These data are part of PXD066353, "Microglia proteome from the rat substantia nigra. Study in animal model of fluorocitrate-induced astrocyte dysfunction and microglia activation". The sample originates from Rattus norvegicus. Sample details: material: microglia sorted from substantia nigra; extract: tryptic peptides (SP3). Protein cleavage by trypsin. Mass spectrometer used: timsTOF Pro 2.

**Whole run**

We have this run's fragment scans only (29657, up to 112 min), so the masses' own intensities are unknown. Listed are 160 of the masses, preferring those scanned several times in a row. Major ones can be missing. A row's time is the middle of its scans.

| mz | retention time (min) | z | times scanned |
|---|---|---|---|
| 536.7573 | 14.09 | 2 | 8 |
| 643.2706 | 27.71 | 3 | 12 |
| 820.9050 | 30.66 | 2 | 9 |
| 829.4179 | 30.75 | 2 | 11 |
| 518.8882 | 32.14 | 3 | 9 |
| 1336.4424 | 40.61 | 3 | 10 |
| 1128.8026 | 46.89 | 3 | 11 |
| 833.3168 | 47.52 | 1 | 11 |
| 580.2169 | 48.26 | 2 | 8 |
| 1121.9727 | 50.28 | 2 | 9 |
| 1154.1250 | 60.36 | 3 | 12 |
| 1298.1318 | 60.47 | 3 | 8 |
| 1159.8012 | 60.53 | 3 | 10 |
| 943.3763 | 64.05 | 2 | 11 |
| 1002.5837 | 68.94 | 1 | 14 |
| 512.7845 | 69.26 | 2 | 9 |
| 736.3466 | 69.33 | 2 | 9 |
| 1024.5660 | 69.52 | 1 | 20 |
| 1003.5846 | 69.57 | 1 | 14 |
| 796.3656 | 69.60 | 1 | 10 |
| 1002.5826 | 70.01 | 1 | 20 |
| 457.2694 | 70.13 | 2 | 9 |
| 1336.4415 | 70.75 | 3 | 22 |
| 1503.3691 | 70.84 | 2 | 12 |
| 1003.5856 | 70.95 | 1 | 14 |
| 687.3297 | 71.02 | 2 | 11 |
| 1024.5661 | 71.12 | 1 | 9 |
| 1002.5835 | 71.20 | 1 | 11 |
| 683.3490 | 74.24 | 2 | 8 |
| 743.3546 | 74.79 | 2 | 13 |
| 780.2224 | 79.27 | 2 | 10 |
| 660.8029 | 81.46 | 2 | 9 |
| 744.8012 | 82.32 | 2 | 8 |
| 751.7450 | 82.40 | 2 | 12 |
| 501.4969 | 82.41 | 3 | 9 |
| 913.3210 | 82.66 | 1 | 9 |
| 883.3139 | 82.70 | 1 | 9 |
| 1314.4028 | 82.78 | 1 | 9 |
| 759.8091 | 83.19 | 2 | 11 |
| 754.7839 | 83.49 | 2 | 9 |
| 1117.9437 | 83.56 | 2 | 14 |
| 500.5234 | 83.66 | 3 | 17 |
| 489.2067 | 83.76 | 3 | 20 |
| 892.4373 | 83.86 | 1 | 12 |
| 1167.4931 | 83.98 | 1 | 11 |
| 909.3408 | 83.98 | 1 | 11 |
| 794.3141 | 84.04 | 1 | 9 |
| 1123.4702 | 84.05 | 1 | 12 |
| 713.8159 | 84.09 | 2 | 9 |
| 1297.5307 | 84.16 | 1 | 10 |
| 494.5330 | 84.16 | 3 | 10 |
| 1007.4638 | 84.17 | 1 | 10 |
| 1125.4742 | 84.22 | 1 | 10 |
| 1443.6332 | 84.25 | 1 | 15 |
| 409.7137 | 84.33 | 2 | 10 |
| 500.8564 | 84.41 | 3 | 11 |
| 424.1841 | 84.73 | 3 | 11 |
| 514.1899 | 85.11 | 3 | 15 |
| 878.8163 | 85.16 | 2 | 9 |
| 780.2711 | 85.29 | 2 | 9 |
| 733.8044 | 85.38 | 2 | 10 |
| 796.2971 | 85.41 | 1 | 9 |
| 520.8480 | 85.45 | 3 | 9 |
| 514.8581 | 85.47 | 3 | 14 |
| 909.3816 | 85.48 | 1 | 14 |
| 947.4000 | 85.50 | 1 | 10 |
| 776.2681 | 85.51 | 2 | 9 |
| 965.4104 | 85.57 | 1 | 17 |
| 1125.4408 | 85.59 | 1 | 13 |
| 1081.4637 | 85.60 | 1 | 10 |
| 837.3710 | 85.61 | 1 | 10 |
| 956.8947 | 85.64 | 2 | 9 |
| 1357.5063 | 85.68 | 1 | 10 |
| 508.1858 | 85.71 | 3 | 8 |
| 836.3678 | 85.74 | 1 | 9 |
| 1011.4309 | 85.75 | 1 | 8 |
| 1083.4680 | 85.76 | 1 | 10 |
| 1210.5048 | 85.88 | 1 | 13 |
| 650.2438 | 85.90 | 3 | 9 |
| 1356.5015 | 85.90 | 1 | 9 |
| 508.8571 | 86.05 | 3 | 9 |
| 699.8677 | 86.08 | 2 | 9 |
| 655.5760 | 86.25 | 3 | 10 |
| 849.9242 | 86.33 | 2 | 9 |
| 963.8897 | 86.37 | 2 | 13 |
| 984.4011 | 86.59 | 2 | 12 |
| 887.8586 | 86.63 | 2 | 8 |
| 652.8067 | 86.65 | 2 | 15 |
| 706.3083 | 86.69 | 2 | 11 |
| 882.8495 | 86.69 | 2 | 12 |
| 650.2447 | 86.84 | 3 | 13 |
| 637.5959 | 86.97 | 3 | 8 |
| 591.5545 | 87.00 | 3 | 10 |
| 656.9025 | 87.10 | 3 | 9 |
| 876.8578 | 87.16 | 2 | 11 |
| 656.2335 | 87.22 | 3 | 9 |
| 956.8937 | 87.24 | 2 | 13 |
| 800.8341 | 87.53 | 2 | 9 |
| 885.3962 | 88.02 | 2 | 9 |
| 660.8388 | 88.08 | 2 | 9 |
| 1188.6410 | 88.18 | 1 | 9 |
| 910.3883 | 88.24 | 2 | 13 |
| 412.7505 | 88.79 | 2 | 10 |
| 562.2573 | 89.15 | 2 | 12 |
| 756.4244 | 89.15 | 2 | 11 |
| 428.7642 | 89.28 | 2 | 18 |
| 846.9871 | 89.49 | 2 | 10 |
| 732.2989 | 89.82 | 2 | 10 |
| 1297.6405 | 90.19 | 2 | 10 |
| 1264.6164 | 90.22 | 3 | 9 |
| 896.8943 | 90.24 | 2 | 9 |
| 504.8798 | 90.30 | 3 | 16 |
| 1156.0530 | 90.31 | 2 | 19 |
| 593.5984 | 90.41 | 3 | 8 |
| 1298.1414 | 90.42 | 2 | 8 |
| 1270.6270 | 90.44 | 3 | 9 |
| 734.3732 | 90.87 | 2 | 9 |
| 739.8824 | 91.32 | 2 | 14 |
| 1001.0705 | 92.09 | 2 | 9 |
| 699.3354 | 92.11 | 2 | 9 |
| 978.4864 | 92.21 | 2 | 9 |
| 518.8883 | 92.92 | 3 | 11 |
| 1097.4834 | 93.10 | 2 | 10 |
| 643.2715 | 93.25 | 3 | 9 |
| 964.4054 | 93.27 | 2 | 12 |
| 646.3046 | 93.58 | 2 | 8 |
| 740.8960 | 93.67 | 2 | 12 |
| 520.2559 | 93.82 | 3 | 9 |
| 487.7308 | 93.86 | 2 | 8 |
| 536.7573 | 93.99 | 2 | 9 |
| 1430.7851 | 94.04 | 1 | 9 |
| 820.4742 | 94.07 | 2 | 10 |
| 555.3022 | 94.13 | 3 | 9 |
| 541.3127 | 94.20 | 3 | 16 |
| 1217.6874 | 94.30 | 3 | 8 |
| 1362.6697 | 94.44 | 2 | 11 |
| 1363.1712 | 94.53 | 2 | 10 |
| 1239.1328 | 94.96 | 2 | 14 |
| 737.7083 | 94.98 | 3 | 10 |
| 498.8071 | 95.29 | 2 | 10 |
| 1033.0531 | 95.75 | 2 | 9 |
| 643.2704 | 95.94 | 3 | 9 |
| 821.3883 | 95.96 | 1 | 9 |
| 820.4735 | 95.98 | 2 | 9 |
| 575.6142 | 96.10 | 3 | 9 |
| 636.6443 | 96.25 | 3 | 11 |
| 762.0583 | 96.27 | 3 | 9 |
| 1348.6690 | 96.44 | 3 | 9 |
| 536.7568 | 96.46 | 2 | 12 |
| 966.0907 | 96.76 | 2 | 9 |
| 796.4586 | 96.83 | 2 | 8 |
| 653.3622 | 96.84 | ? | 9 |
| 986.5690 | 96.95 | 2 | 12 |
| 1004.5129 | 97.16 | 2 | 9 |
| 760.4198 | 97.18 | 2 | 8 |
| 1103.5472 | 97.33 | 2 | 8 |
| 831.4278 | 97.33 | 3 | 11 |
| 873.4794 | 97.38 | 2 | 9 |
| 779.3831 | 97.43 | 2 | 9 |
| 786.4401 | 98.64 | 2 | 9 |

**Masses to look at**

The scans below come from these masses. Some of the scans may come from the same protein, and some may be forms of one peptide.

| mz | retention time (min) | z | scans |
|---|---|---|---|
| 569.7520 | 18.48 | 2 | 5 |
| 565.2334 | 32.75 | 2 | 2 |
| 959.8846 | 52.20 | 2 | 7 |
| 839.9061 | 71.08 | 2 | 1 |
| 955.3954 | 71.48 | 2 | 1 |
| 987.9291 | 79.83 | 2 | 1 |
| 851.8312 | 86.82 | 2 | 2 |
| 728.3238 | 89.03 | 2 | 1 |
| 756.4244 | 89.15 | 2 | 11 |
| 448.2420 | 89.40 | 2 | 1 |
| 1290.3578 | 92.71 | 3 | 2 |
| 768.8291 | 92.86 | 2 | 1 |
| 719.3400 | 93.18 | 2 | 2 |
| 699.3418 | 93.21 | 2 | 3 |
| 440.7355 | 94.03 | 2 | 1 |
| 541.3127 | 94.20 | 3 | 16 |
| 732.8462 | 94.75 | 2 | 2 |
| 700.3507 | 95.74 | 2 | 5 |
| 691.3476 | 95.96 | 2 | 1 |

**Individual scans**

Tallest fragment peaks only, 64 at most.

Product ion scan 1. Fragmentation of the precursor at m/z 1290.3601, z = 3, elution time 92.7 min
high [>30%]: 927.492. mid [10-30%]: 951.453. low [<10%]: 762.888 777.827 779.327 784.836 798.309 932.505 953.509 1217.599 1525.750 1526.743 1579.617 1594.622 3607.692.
Sequence: none found

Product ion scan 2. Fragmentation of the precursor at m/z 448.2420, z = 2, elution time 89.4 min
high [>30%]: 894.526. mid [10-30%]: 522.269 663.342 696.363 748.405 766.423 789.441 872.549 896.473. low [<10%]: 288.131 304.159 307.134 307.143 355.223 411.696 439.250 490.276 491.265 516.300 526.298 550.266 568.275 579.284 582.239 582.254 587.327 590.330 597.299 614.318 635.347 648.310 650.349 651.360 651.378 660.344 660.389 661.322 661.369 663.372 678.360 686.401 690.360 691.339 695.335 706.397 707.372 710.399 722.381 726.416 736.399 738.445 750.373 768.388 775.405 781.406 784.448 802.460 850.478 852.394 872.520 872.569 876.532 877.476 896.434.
Sequence: FSAVALC[Carbamidomethyl]K
Conf.: 90%
Protein: Ubiquitin carboxyl-terminal hydrolase isozyme L1 (Uchl1, Q00981)
Identified fragments: y7 (748.405), y6 (661.369), y4 (491.265), b3-H2O (288.131), y5 (590.330), y2 (307.143)

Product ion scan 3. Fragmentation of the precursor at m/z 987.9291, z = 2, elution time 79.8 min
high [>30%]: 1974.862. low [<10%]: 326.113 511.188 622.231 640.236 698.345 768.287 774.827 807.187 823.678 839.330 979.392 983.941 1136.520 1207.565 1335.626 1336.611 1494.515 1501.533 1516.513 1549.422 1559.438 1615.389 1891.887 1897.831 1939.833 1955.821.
Sequence: NEAIQAAHDSVAQEGQC[Trioxidation]R
Conf.: 40%
Not ruled out: none of these (confidence 60%)
Protein: Ubiquitin carboxyl-terminal hydrolase isozyme L1 (Uchl1, Q00981), if the peptide is right
Identified fragments: prec (1974.862), y7 (839.330), y5 (640.236), y6 (768.287), b12 (1207.565), y4 (511.188), b11 (1136.520), b7 (698.345), y5-H2O (622.231), b13 (1335.626), y2 (326.113)

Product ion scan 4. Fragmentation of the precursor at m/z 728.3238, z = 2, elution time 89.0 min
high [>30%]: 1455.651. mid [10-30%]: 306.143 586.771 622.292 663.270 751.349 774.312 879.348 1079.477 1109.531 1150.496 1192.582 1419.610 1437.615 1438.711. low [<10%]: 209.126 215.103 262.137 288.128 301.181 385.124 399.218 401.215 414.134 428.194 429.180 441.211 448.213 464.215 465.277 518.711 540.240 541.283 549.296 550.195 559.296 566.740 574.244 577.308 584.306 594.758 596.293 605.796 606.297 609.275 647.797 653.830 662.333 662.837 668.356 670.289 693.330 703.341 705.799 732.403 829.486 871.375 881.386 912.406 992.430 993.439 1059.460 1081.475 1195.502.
Sequence: GTFASLSELHC[Trioxidation]DK
Conf.: 85%
Not ruled out: none of these (confidence 15%)
Protein: 0 beta-2 globin (0 beta-2 globin, Q62670)
Identified fragments: y7 (879.348), y10 (1150.496), y5 (663.270), y6-H2O (774.312), b3 (306.143), y9 (1079.477), b6 (577.308), b5 (464.215), y4 (550.195), y8 iso1 (993.439), y2 (262.137), y10-H2O²⁺ (566.740), y8 (992.430), b6-H2O (559.296), y9²⁺ (540.240)

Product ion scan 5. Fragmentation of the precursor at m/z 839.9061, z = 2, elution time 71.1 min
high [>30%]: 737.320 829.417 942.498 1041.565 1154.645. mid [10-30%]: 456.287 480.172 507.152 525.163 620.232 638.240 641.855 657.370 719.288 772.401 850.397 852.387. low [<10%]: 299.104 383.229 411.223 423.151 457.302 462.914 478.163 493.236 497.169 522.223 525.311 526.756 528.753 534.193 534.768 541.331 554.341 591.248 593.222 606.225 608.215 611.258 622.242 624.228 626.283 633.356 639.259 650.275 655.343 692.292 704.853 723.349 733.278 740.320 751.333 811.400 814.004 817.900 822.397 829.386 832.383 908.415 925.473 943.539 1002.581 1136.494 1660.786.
Sequence: SC[Trioxidation]ASQLVLGDNSPALR
Conf.: 85%
Not ruled out: none of these (confidence 15%)
Protein: Aspartate aminotransferase, cytoplasmic (Got1, P13221)
Identified fragments: y8 (829.417), y9 (942.498), y10 (1041.565), b7 (737.320), y11 (1154.645), b6 (638.240), y7 (772.401), y6 (657.370), b5-H2O (507.152), b8 (850.397), y4 (456.287), y12²⁺ (641.855), b6-H2O (620.232), b5 (525.163), y5-H2O (525.311), y12-NH3²⁺ (633.356), b11 (1136.494), y9-NH3 (925.473), y8-H2O (811.400), b8-H2O (832.383), a5 (497.169), a8 (822.397)

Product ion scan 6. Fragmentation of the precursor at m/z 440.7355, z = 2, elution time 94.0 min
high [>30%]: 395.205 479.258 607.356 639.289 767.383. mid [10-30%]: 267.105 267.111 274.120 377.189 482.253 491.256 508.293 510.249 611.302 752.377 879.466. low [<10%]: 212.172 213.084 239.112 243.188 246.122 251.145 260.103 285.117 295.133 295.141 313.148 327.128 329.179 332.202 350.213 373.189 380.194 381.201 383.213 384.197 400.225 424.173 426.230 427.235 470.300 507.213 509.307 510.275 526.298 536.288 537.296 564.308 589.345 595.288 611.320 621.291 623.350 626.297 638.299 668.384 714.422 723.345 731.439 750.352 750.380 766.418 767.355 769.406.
Sequence: LC[Carbamidomethyl]VLHE[Dehydrated]K
Conf.: 50%
Not ruled out: none of these (confidence 50%)
Protein: Albumin (ALB, P02769, Bos taurus), a common contaminant, if the peptide is right
Identified fragments: y6 (767.383), y5 (607.356), y3 (395.205), int(C[Carbamidomethyl]VLH) (510.249), y4 (508.293), y4-NH3 (491.256), b2 (274.120), y3-H2O (377.189), b3 (373.189), y6²⁺ (384.197), y6-NH3 (750.352), y5-H2O (589.345)

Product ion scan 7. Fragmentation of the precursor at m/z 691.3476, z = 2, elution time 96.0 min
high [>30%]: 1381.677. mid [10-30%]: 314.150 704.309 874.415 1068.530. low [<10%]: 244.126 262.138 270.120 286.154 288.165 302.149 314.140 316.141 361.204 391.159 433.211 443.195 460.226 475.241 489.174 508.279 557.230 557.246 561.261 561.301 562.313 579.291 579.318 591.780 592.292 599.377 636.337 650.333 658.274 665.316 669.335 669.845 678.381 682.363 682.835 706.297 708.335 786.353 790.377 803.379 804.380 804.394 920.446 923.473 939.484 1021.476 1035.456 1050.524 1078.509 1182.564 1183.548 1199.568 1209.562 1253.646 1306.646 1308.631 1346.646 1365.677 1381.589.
Sequence: T[Dehydrated]VMENFVAFVDK
Conf.: 90%
Protein: Albumin (ALB, P02769, Bos taurus), a common contaminant
Identified fragments: prec (1381.677), b3 (314.150), y9 (1068.530), b8 (874.415), b6 (704.309), y5 (579.318), b9 (1021.476), y6 (678.381), y10 (1199.568), y2 (262.138), y4 (508.279), y3 (361.204), b5 (557.246), y10-NH3²⁺ (591.780), prec-NH3²⁺ (682.835), b4 (443.195), y8 (939.484), y9-H2O (1050.524), y2-H2O (244.126), b7-NH3 (786.353), y5-H2O (561.301), b7 (803.379), int(ENF) (391.159), y10-NH3 (1182.564), a3 (286.154)

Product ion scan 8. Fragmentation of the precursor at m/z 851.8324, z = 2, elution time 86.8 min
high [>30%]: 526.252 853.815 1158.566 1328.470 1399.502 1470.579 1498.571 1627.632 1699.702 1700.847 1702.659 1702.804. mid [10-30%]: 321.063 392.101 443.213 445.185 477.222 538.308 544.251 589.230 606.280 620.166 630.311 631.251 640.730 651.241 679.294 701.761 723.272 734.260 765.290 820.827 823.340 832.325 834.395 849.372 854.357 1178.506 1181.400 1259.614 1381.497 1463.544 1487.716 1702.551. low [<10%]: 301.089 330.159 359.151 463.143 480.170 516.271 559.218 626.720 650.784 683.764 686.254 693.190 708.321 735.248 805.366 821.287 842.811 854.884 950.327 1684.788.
Sequence: C[Carbamidomethyl]C[Carbamidomethyl]AADDKEAC[Carbamidomethyl]FAVEG
Conf.: 99%
Protein: Albumin (ALB, P02769, Bos taurus), a common contaminant
Identified fragments: b13 (1498.571), b12 (1399.502), b14 (1627.632), b11 (1328.470), a13 (1470.579), b12-H2O (1381.497), b2 (321.063), b10 (1181.400), b3 (392.101), b6 (693.190), prec-H2O²⁺ (842.811), b7 (821.287), b4 (463.143), b8 (950.327)

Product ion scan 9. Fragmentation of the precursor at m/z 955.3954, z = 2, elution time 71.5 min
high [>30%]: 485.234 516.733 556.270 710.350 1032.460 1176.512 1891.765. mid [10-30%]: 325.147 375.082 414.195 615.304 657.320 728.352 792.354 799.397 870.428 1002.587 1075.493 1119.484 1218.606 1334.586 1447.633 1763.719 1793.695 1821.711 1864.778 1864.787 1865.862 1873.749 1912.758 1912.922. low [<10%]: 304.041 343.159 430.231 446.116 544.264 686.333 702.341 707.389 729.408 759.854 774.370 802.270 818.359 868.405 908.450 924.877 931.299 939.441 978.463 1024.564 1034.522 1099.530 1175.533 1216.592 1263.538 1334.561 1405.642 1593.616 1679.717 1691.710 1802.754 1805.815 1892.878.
Sequence: C[Carbamidomethyl]C[Carbamidomethyl]AAD[Dehydrated]DKEAC[Carbamidomethyl]FAVEGPK
Conf.: 15%
Not ruled out: C[Carbamidomethyl]C[Carbamidomethyl]AADD[Dehydrated]KEAC[Carbamidomethyl]FAVEGPK (confidence 15%); C[Carbamidomethyl]C[Carbamidomethyl]AADDKE[Dehydrated]AC[Carbamidomethyl]FAVEGPK (confidence 10%); none of these (confidence 60%)
Protein: Albumin (ALB, P02769, Bos taurus), a common contaminant, if the peptide is right
Identified fragments (first sequence): y13 (1447.633), y11-NH3 (1218.606), y14²⁺ (759.854), y9 (978.463), y4 (430.231)

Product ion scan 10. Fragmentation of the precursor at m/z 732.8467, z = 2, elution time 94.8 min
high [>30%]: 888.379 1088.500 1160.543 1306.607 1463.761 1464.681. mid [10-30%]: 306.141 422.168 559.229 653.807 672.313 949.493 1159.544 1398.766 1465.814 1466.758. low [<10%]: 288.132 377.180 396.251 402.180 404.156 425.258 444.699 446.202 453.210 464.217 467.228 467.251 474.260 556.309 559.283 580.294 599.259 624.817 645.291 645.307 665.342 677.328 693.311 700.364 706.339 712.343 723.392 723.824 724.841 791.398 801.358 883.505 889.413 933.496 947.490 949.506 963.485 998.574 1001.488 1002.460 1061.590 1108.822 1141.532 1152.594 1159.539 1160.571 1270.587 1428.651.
Compared with scan 4, the neutral mass is about 9.05 Da heavier. Shared peaks include that scan's b3 and b5. Moved by the same mass: that scan's y4 to 559.229, y5 to 672.313, y7 to 888.379, y8 to 1001.488, y9 to 1088.500.
Sequence: GTFASLSELHC[Carbamidomethyl]DK
Conf.: 99%
Protein: 0 beta-2 globin (0 beta-2 globin, Q62670)
Identified fragments: prec (1464.681), y7 (888.379), y11 (1306.607), y9 (1088.500), y3 (422.168), y4 (559.229), b3 (306.141), y11²⁺ (653.807), y5 (672.313), y10 (1159.539), y6 (801.358), b5-H2O (446.202), b3-H2O (288.132), y10-H2O (1141.532), y3-H2O (404.156), b5 (464.217), b4 (377.180), b6-H2O (559.283), y8 (1001.488), y7²⁺ (444.699), prec-H2O²⁺ (723.824), y11-NH3²⁺ (645.291)

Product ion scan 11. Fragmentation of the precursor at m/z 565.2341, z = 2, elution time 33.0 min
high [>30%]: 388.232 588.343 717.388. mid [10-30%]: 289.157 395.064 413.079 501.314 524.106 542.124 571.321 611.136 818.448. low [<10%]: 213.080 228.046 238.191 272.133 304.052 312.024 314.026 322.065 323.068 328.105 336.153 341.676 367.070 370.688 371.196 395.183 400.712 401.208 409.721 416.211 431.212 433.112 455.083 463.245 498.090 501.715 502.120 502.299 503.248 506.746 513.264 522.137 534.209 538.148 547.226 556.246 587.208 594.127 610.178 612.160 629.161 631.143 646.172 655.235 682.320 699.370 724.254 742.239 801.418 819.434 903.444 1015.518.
Sequence: C[Trioxidation]C[Carbamidomethyl]TESLVNR
Conf.: 90%
Protein: Albumin (ALB, P02769, Bos taurus), a common contaminant
Identified fragments: y5 (588.343), y6 (717.388), y3 (388.232), y4 (501.314), y7 (818.448), y2 (289.157), b3 (413.079), b4-H2O (524.106), b3-H2O (395.064), y5-NH3 (571.321), b5-H2O (611.136), b4 (542.124), y2-NH3 (272.133), b5 (629.161), int(TESL) (431.212), y6-H2O (699.370), y7-H2O²⁺ (400.712), y7-NH3²⁺ (401.208), y7-NH3 (801.418), y7²⁺ (409.721), b6 (742.239)

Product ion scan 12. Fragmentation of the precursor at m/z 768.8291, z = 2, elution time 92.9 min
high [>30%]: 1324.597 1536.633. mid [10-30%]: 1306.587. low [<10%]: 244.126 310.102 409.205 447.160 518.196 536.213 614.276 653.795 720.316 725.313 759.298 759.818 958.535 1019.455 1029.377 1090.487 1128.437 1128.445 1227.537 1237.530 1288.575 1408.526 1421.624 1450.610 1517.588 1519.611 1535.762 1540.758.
Sequence: D[Dehydrated]DPHAC[Carbamidomethyl]YSTVFDK
Conf.: 65%
Not ruled out: DD[Dehydrated]PHAC[Carbamidomethyl]YSTVFDK (confidence 5%); none of these (confidence 30%)
Protein: Albumin (ALB, P02769, Bos taurus), a common contaminant, if the peptide is right
Identified fragments (first sequence): prec (1536.633), y11 (1324.597), y11-H2O (1306.587), y11-H2O²⁺ (653.795), y3 (409.205), y9 (1090.487), prec-H2O²⁺ (759.818), y10²⁺ (614.276), y12²⁺ (720.316), b5 (518.196), y8 (1019.455), b9 (1029.377), b3 (310.102), b10 (1128.445), b4 (447.160), y12-H2O (1421.624), y10 (1227.537), y2-H2O (244.126)

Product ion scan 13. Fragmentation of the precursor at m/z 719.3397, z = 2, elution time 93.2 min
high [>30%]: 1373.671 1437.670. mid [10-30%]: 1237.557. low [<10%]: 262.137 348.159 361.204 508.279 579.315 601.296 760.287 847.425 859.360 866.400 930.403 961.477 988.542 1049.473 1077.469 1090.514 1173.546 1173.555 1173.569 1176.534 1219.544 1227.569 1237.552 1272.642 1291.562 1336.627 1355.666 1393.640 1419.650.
Sequence: no peptide assigned

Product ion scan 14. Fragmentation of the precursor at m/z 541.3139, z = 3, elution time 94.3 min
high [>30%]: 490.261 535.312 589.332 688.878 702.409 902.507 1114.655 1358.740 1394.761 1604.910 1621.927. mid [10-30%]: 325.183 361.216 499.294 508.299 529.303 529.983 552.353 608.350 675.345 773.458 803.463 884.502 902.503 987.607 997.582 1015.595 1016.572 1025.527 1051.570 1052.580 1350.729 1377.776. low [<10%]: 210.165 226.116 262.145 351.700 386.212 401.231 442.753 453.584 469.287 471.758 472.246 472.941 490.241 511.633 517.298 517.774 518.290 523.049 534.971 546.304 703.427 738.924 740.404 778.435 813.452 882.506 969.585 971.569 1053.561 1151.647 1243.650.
Sequence: KVPQVS[Dehydrated]TPTLVEVSR
Conf.: 45%
Not ruled out: KVPQVST[Dehydrated]PTLVEVSR (confidence 40%); none of these (confidence 15%)
Protein: Albumin (ALB, P02769, Bos taurus), a common contaminant
Identified fragments (first sequence): y5 (589.332), y4 (490.261), prec (1621.927), b9-H2O (902.507), y13 (1394.761), y6 (702.409), y13-H2O²⁺ (688.878), b11-H2O (1114.655), prec-H2O³⁺ (535.312), y7 (803.463), y10-H2O (1052.580), y3 (361.216), b10-H2O²⁺ (508.299), b10-H2O (1015.595), b5 (552.353), b10-NH3 (1016.572), y8-H2O (882.506), b8-H2O²⁺ (401.231), y11-H2O (1151.647), int(PQ) (226.116), y4-H2O (472.246), b10²⁺ (517.298), y10-NH3 (1053.561)

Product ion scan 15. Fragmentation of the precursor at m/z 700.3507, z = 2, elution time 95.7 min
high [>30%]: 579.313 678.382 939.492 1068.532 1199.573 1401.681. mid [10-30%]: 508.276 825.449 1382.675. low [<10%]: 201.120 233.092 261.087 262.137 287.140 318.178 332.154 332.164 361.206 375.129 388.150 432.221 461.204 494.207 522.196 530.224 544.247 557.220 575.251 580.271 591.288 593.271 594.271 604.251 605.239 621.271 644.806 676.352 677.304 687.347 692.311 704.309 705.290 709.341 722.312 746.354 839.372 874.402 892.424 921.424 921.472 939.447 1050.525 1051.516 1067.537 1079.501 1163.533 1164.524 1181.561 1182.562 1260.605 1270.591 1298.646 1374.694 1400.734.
Against scan 7, this peptide measures about 18.01 Da heavier. The peaks in common include that scan's y2, y3, y4, y5, y6, y8, y9 and y10. Shifted by that mass: scan 7's b3 to 332.164, b4 to 461.204, b5 to 575.251, b6 to 722.312, b8 to 892.424.
Sequence: TVMENFVAFVDK
Conf.: 99%
Protein: Albumin (ALB, P02769, Bos taurus), a common contaminant
Identified fragments: y10 (1199.573), y9 (1068.532), y8 (939.492), y5 (579.313), y6 (678.382), y7 (825.449), y4 (508.276), b4 (461.204), y3 (361.206), b6 (722.312), y2 (262.137), y9-NH3 (1051.516), y10-NH3 (1182.562), b6-NH3 (705.290), y8-H2O (921.472), b3 (332.164), b8 (892.424), b2 (201.120), b5 (575.251), y9-H2O (1050.525), y11 (1298.646), b6-H2O (704.309), y10-H2O (1181.561), b8-H2O (874.402), y10-H2O²⁺ (591.288), int(NFVA) (432.221)

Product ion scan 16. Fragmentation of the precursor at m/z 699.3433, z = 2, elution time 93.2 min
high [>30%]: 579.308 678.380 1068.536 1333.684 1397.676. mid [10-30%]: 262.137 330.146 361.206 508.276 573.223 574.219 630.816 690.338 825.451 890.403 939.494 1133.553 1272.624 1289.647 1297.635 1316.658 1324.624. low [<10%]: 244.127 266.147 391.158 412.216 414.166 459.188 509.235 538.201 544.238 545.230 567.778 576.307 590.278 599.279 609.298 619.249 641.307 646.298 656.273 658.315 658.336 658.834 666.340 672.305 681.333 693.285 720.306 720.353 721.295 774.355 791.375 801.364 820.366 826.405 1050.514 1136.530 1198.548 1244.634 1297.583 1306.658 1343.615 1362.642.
Compared with scan 7, the neutral mass is about 15.99 Da heavier. The peaks in common include scan 7's y2, y3, y4, y5, y6, y8 and y9. Moved by the same mass: scan 7's b3 to 330.146, b4 to 459.188, b5 to 573.223, b6 to 720.306, b8 to 890.403.
Sequence: T[Dehydrated]VM[Oxidation]ENFVAFVDK
Conf.: 85%
Not ruled out: TVM[Oxidation]E[Dehydrated]NFVAFVDK (confidence 5%)
Protein: Albumin (ALB, P02769, Bos taurus), a common contaminant
Identified fragments (first sequence): prec (1397.676), y5 (579.308), y6 (678.380), y9 (1068.536), b5 (573.223), y4 (508.276), y3 (361.206), y7 (825.451), y2 (262.137), b3 (330.146), b8 (890.403), y11-NH3 (1297.635), y8 (939.494), prec-H2O²⁺ (690.338), y10-NH3 (1198.548), b6 (720.306), b3-CH4SO (266.147), b10 (1136.530), y10-H2O²⁺ (599.279), b4 (459.188), b8-CH4SO (826.405), int(ENF) (391.158), y9-H2O (1050.514), y2-H2O (244.127), b7-H2O (801.364), b5-CH4SO (509.235)

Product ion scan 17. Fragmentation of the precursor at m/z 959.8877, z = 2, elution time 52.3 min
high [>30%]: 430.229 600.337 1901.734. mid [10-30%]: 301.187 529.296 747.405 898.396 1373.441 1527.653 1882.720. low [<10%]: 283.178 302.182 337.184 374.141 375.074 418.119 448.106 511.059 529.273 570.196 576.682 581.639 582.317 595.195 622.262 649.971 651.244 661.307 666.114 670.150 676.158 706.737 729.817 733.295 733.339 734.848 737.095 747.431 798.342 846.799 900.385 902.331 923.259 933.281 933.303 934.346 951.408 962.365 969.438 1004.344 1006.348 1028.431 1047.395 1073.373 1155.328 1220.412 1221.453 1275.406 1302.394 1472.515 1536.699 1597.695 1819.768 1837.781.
Sequence: C[Carbamidomethyl]C[Carbamidomethyl]AADDKEAC[Trioxidation]FAVEGPK
Conf.: 90%
Protein: Albumin (ALB, P02769, Bos taurus), a common contaminant
Identified fragments: y4 (430.229), y6 (600.337), y3 (301.187), y8 (898.396), y5 (529.296), y7 (747.405), b12-NH3 (1373.441), y14 (1527.653), b9-NH3 (1004.344), y9 (969.438), b10-NH3 (1155.328), b13-NH3 (1472.515), b8-NH3 (933.303), b11-NH3 (1302.394), y6-H2O (582.317), y9-H2O (951.408), y3-H2O (283.178)

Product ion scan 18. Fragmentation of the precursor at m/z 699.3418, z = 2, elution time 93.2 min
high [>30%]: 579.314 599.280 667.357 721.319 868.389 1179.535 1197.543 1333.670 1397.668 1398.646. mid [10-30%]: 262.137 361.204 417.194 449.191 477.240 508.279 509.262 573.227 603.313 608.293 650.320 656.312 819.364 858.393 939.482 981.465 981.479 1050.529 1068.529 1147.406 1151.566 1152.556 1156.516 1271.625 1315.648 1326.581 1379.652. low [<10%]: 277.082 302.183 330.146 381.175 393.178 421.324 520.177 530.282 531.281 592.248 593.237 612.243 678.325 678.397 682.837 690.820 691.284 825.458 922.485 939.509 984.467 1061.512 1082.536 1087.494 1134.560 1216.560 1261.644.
Sequence: unidentified

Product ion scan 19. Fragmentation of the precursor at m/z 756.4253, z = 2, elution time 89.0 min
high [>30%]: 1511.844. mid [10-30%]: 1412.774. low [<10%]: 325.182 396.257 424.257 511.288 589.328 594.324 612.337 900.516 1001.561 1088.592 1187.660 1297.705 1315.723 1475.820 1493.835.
Sequence: VPQVSTPTLVEVSR
Conf.: 99%
Protein: Albumin (ALB, P02769, Bos taurus), a common contaminant
Identified fragments: prec (1511.844), y13 (1412.774), y8 (900.516), y10 (1088.592), y12 (1315.723), y11 (1187.660), b4 (424.257), b3 (325.182), y9 (1001.561), b6 (612.337), b5 (511.288), y12-H2O (1297.705), y5 (589.328), a4 (396.257)

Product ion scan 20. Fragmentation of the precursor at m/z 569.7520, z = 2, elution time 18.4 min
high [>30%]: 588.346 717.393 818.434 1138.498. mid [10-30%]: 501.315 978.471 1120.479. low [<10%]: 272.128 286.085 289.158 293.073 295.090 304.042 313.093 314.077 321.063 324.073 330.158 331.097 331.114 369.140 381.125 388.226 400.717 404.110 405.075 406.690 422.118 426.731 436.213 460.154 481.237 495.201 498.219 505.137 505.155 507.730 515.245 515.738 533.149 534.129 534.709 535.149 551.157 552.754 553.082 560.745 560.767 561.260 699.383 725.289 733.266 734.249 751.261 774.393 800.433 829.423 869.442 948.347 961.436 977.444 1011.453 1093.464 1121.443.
Against scan 11, this peptide measures about 9.04 Da heavier. Shared peaks include scan 11's y2, y3, y4, y5, y6 and y7. Shifted by that mass: scan 11's b3 to 422.118, b4 to 551.157, b6 to 751.261.
Sequence: C[Carbamidomethyl]C[Carbamidomethyl]TESLVNR
Conf.: 99%
Protein: Albumin (ALB, P02769, Bos taurus), a common contaminant
Identified fragments: y7 (818.434), prec (1138.498), y5 (588.346), y6 (717.393), y4 (501.315), y8 (978.471), y2 (289.158), b2 (321.063), b3 (422.118), y7-H2O (800.433), y6-H2O (699.383), prec-H2O²⁺ (560.745), y3 (388.226), b6 (751.261), y7-H2O²⁺ (400.717), y8-NH3 (961.436), b4-H2O (533.149), a2 (293.073), b3-H2O (404.110), b6-H2O (733.266), b4 (551.157)

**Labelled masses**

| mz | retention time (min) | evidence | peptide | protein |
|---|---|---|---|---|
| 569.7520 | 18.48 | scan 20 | C[Carbamidomethyl]C[Carbamidomethyl]TESLVNR | ALB of Bos taurus, a contaminant |
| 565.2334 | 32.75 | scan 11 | C[Trioxidation]C[Carbamidomethyl]TESLVNR | ALB of Bos taurus, a contaminant |
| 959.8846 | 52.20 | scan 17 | C[Carbamidomethyl]C[Carbamidomethyl]AADDKEAC[Trioxidation]FAVEGPK | ALB of Bos taurus, a contaminant |
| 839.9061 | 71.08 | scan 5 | SC[Trioxidation]ASQLVLGDNSPALR | Got1 |
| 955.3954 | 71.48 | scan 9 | C[Carbamidomethyl]C[Carbamidomethyl]AAD[Dehydrated]DKEAC[Carbamidomethyl]FAVEGPK (only a guess) | ALB of Bos taurus, a contaminant, if the peptide is right |
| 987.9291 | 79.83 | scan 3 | NEAIQAAHDSVAQEGQC[Trioxidation]R (only a guess) | Uchl1, if the peptide is right |
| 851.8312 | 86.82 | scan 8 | C[Carbamidomethyl]C[Carbamidomethyl]AADDKEAC[Carbamidomethyl]FAVEG | ALB of Bos taurus, a contaminant |
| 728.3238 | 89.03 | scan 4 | GTFASLSELHC[Trioxidation]DK | 0 beta-2 globin |
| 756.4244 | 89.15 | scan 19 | VPQVSTPTLVEVSR | ALB of Bos taurus, a contaminant |
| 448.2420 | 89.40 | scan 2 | FSAVALC[Carbamidomethyl]K | Uchl1 |
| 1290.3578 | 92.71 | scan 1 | unknown | - |
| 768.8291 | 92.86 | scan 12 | D[Dehydrated]DPHAC[Carbamidomethyl]YSTVFDK (uncertain) | ALB of Bos taurus, a contaminant, if the peptide is right |
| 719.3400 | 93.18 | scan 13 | unknown | - |
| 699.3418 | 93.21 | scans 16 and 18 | T[Dehydrated]VM[Oxidation]ENFVAFVDK (site uncertain) | ALB of Bos taurus, a contaminant |
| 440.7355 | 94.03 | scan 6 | LC[Carbamidomethyl]VLHE[Dehydrated]K (only a guess) | ALB of Bos taurus, a contaminant, if the peptide is right |
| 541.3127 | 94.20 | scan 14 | KVPQVS[Dehydrated]TPTLVEVSR (site uncertain) | ALB of Bos taurus, a contaminant |
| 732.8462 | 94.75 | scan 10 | GTFASLSELHC[Carbamidomethyl]DK | 0 beta-2 globin |
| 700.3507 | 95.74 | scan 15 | TVMENFVAFVDK | ALB of Bos taurus, a contaminant |
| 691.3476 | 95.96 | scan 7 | T[Dehydrated]VMENFVAFVDK | ALB of Bos taurus, a contaminant |

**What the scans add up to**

- Scans 7, 8, 11, 14, 15, 16, 17, 19 and 20: 6 peptides of Albumin (ALB, P02769, Bos taurus), a common contaminant. These scans cover residues 437-451, 499-507 and 569-597 of its 607 residues. Scans 6, 9 and 12 may belong here too.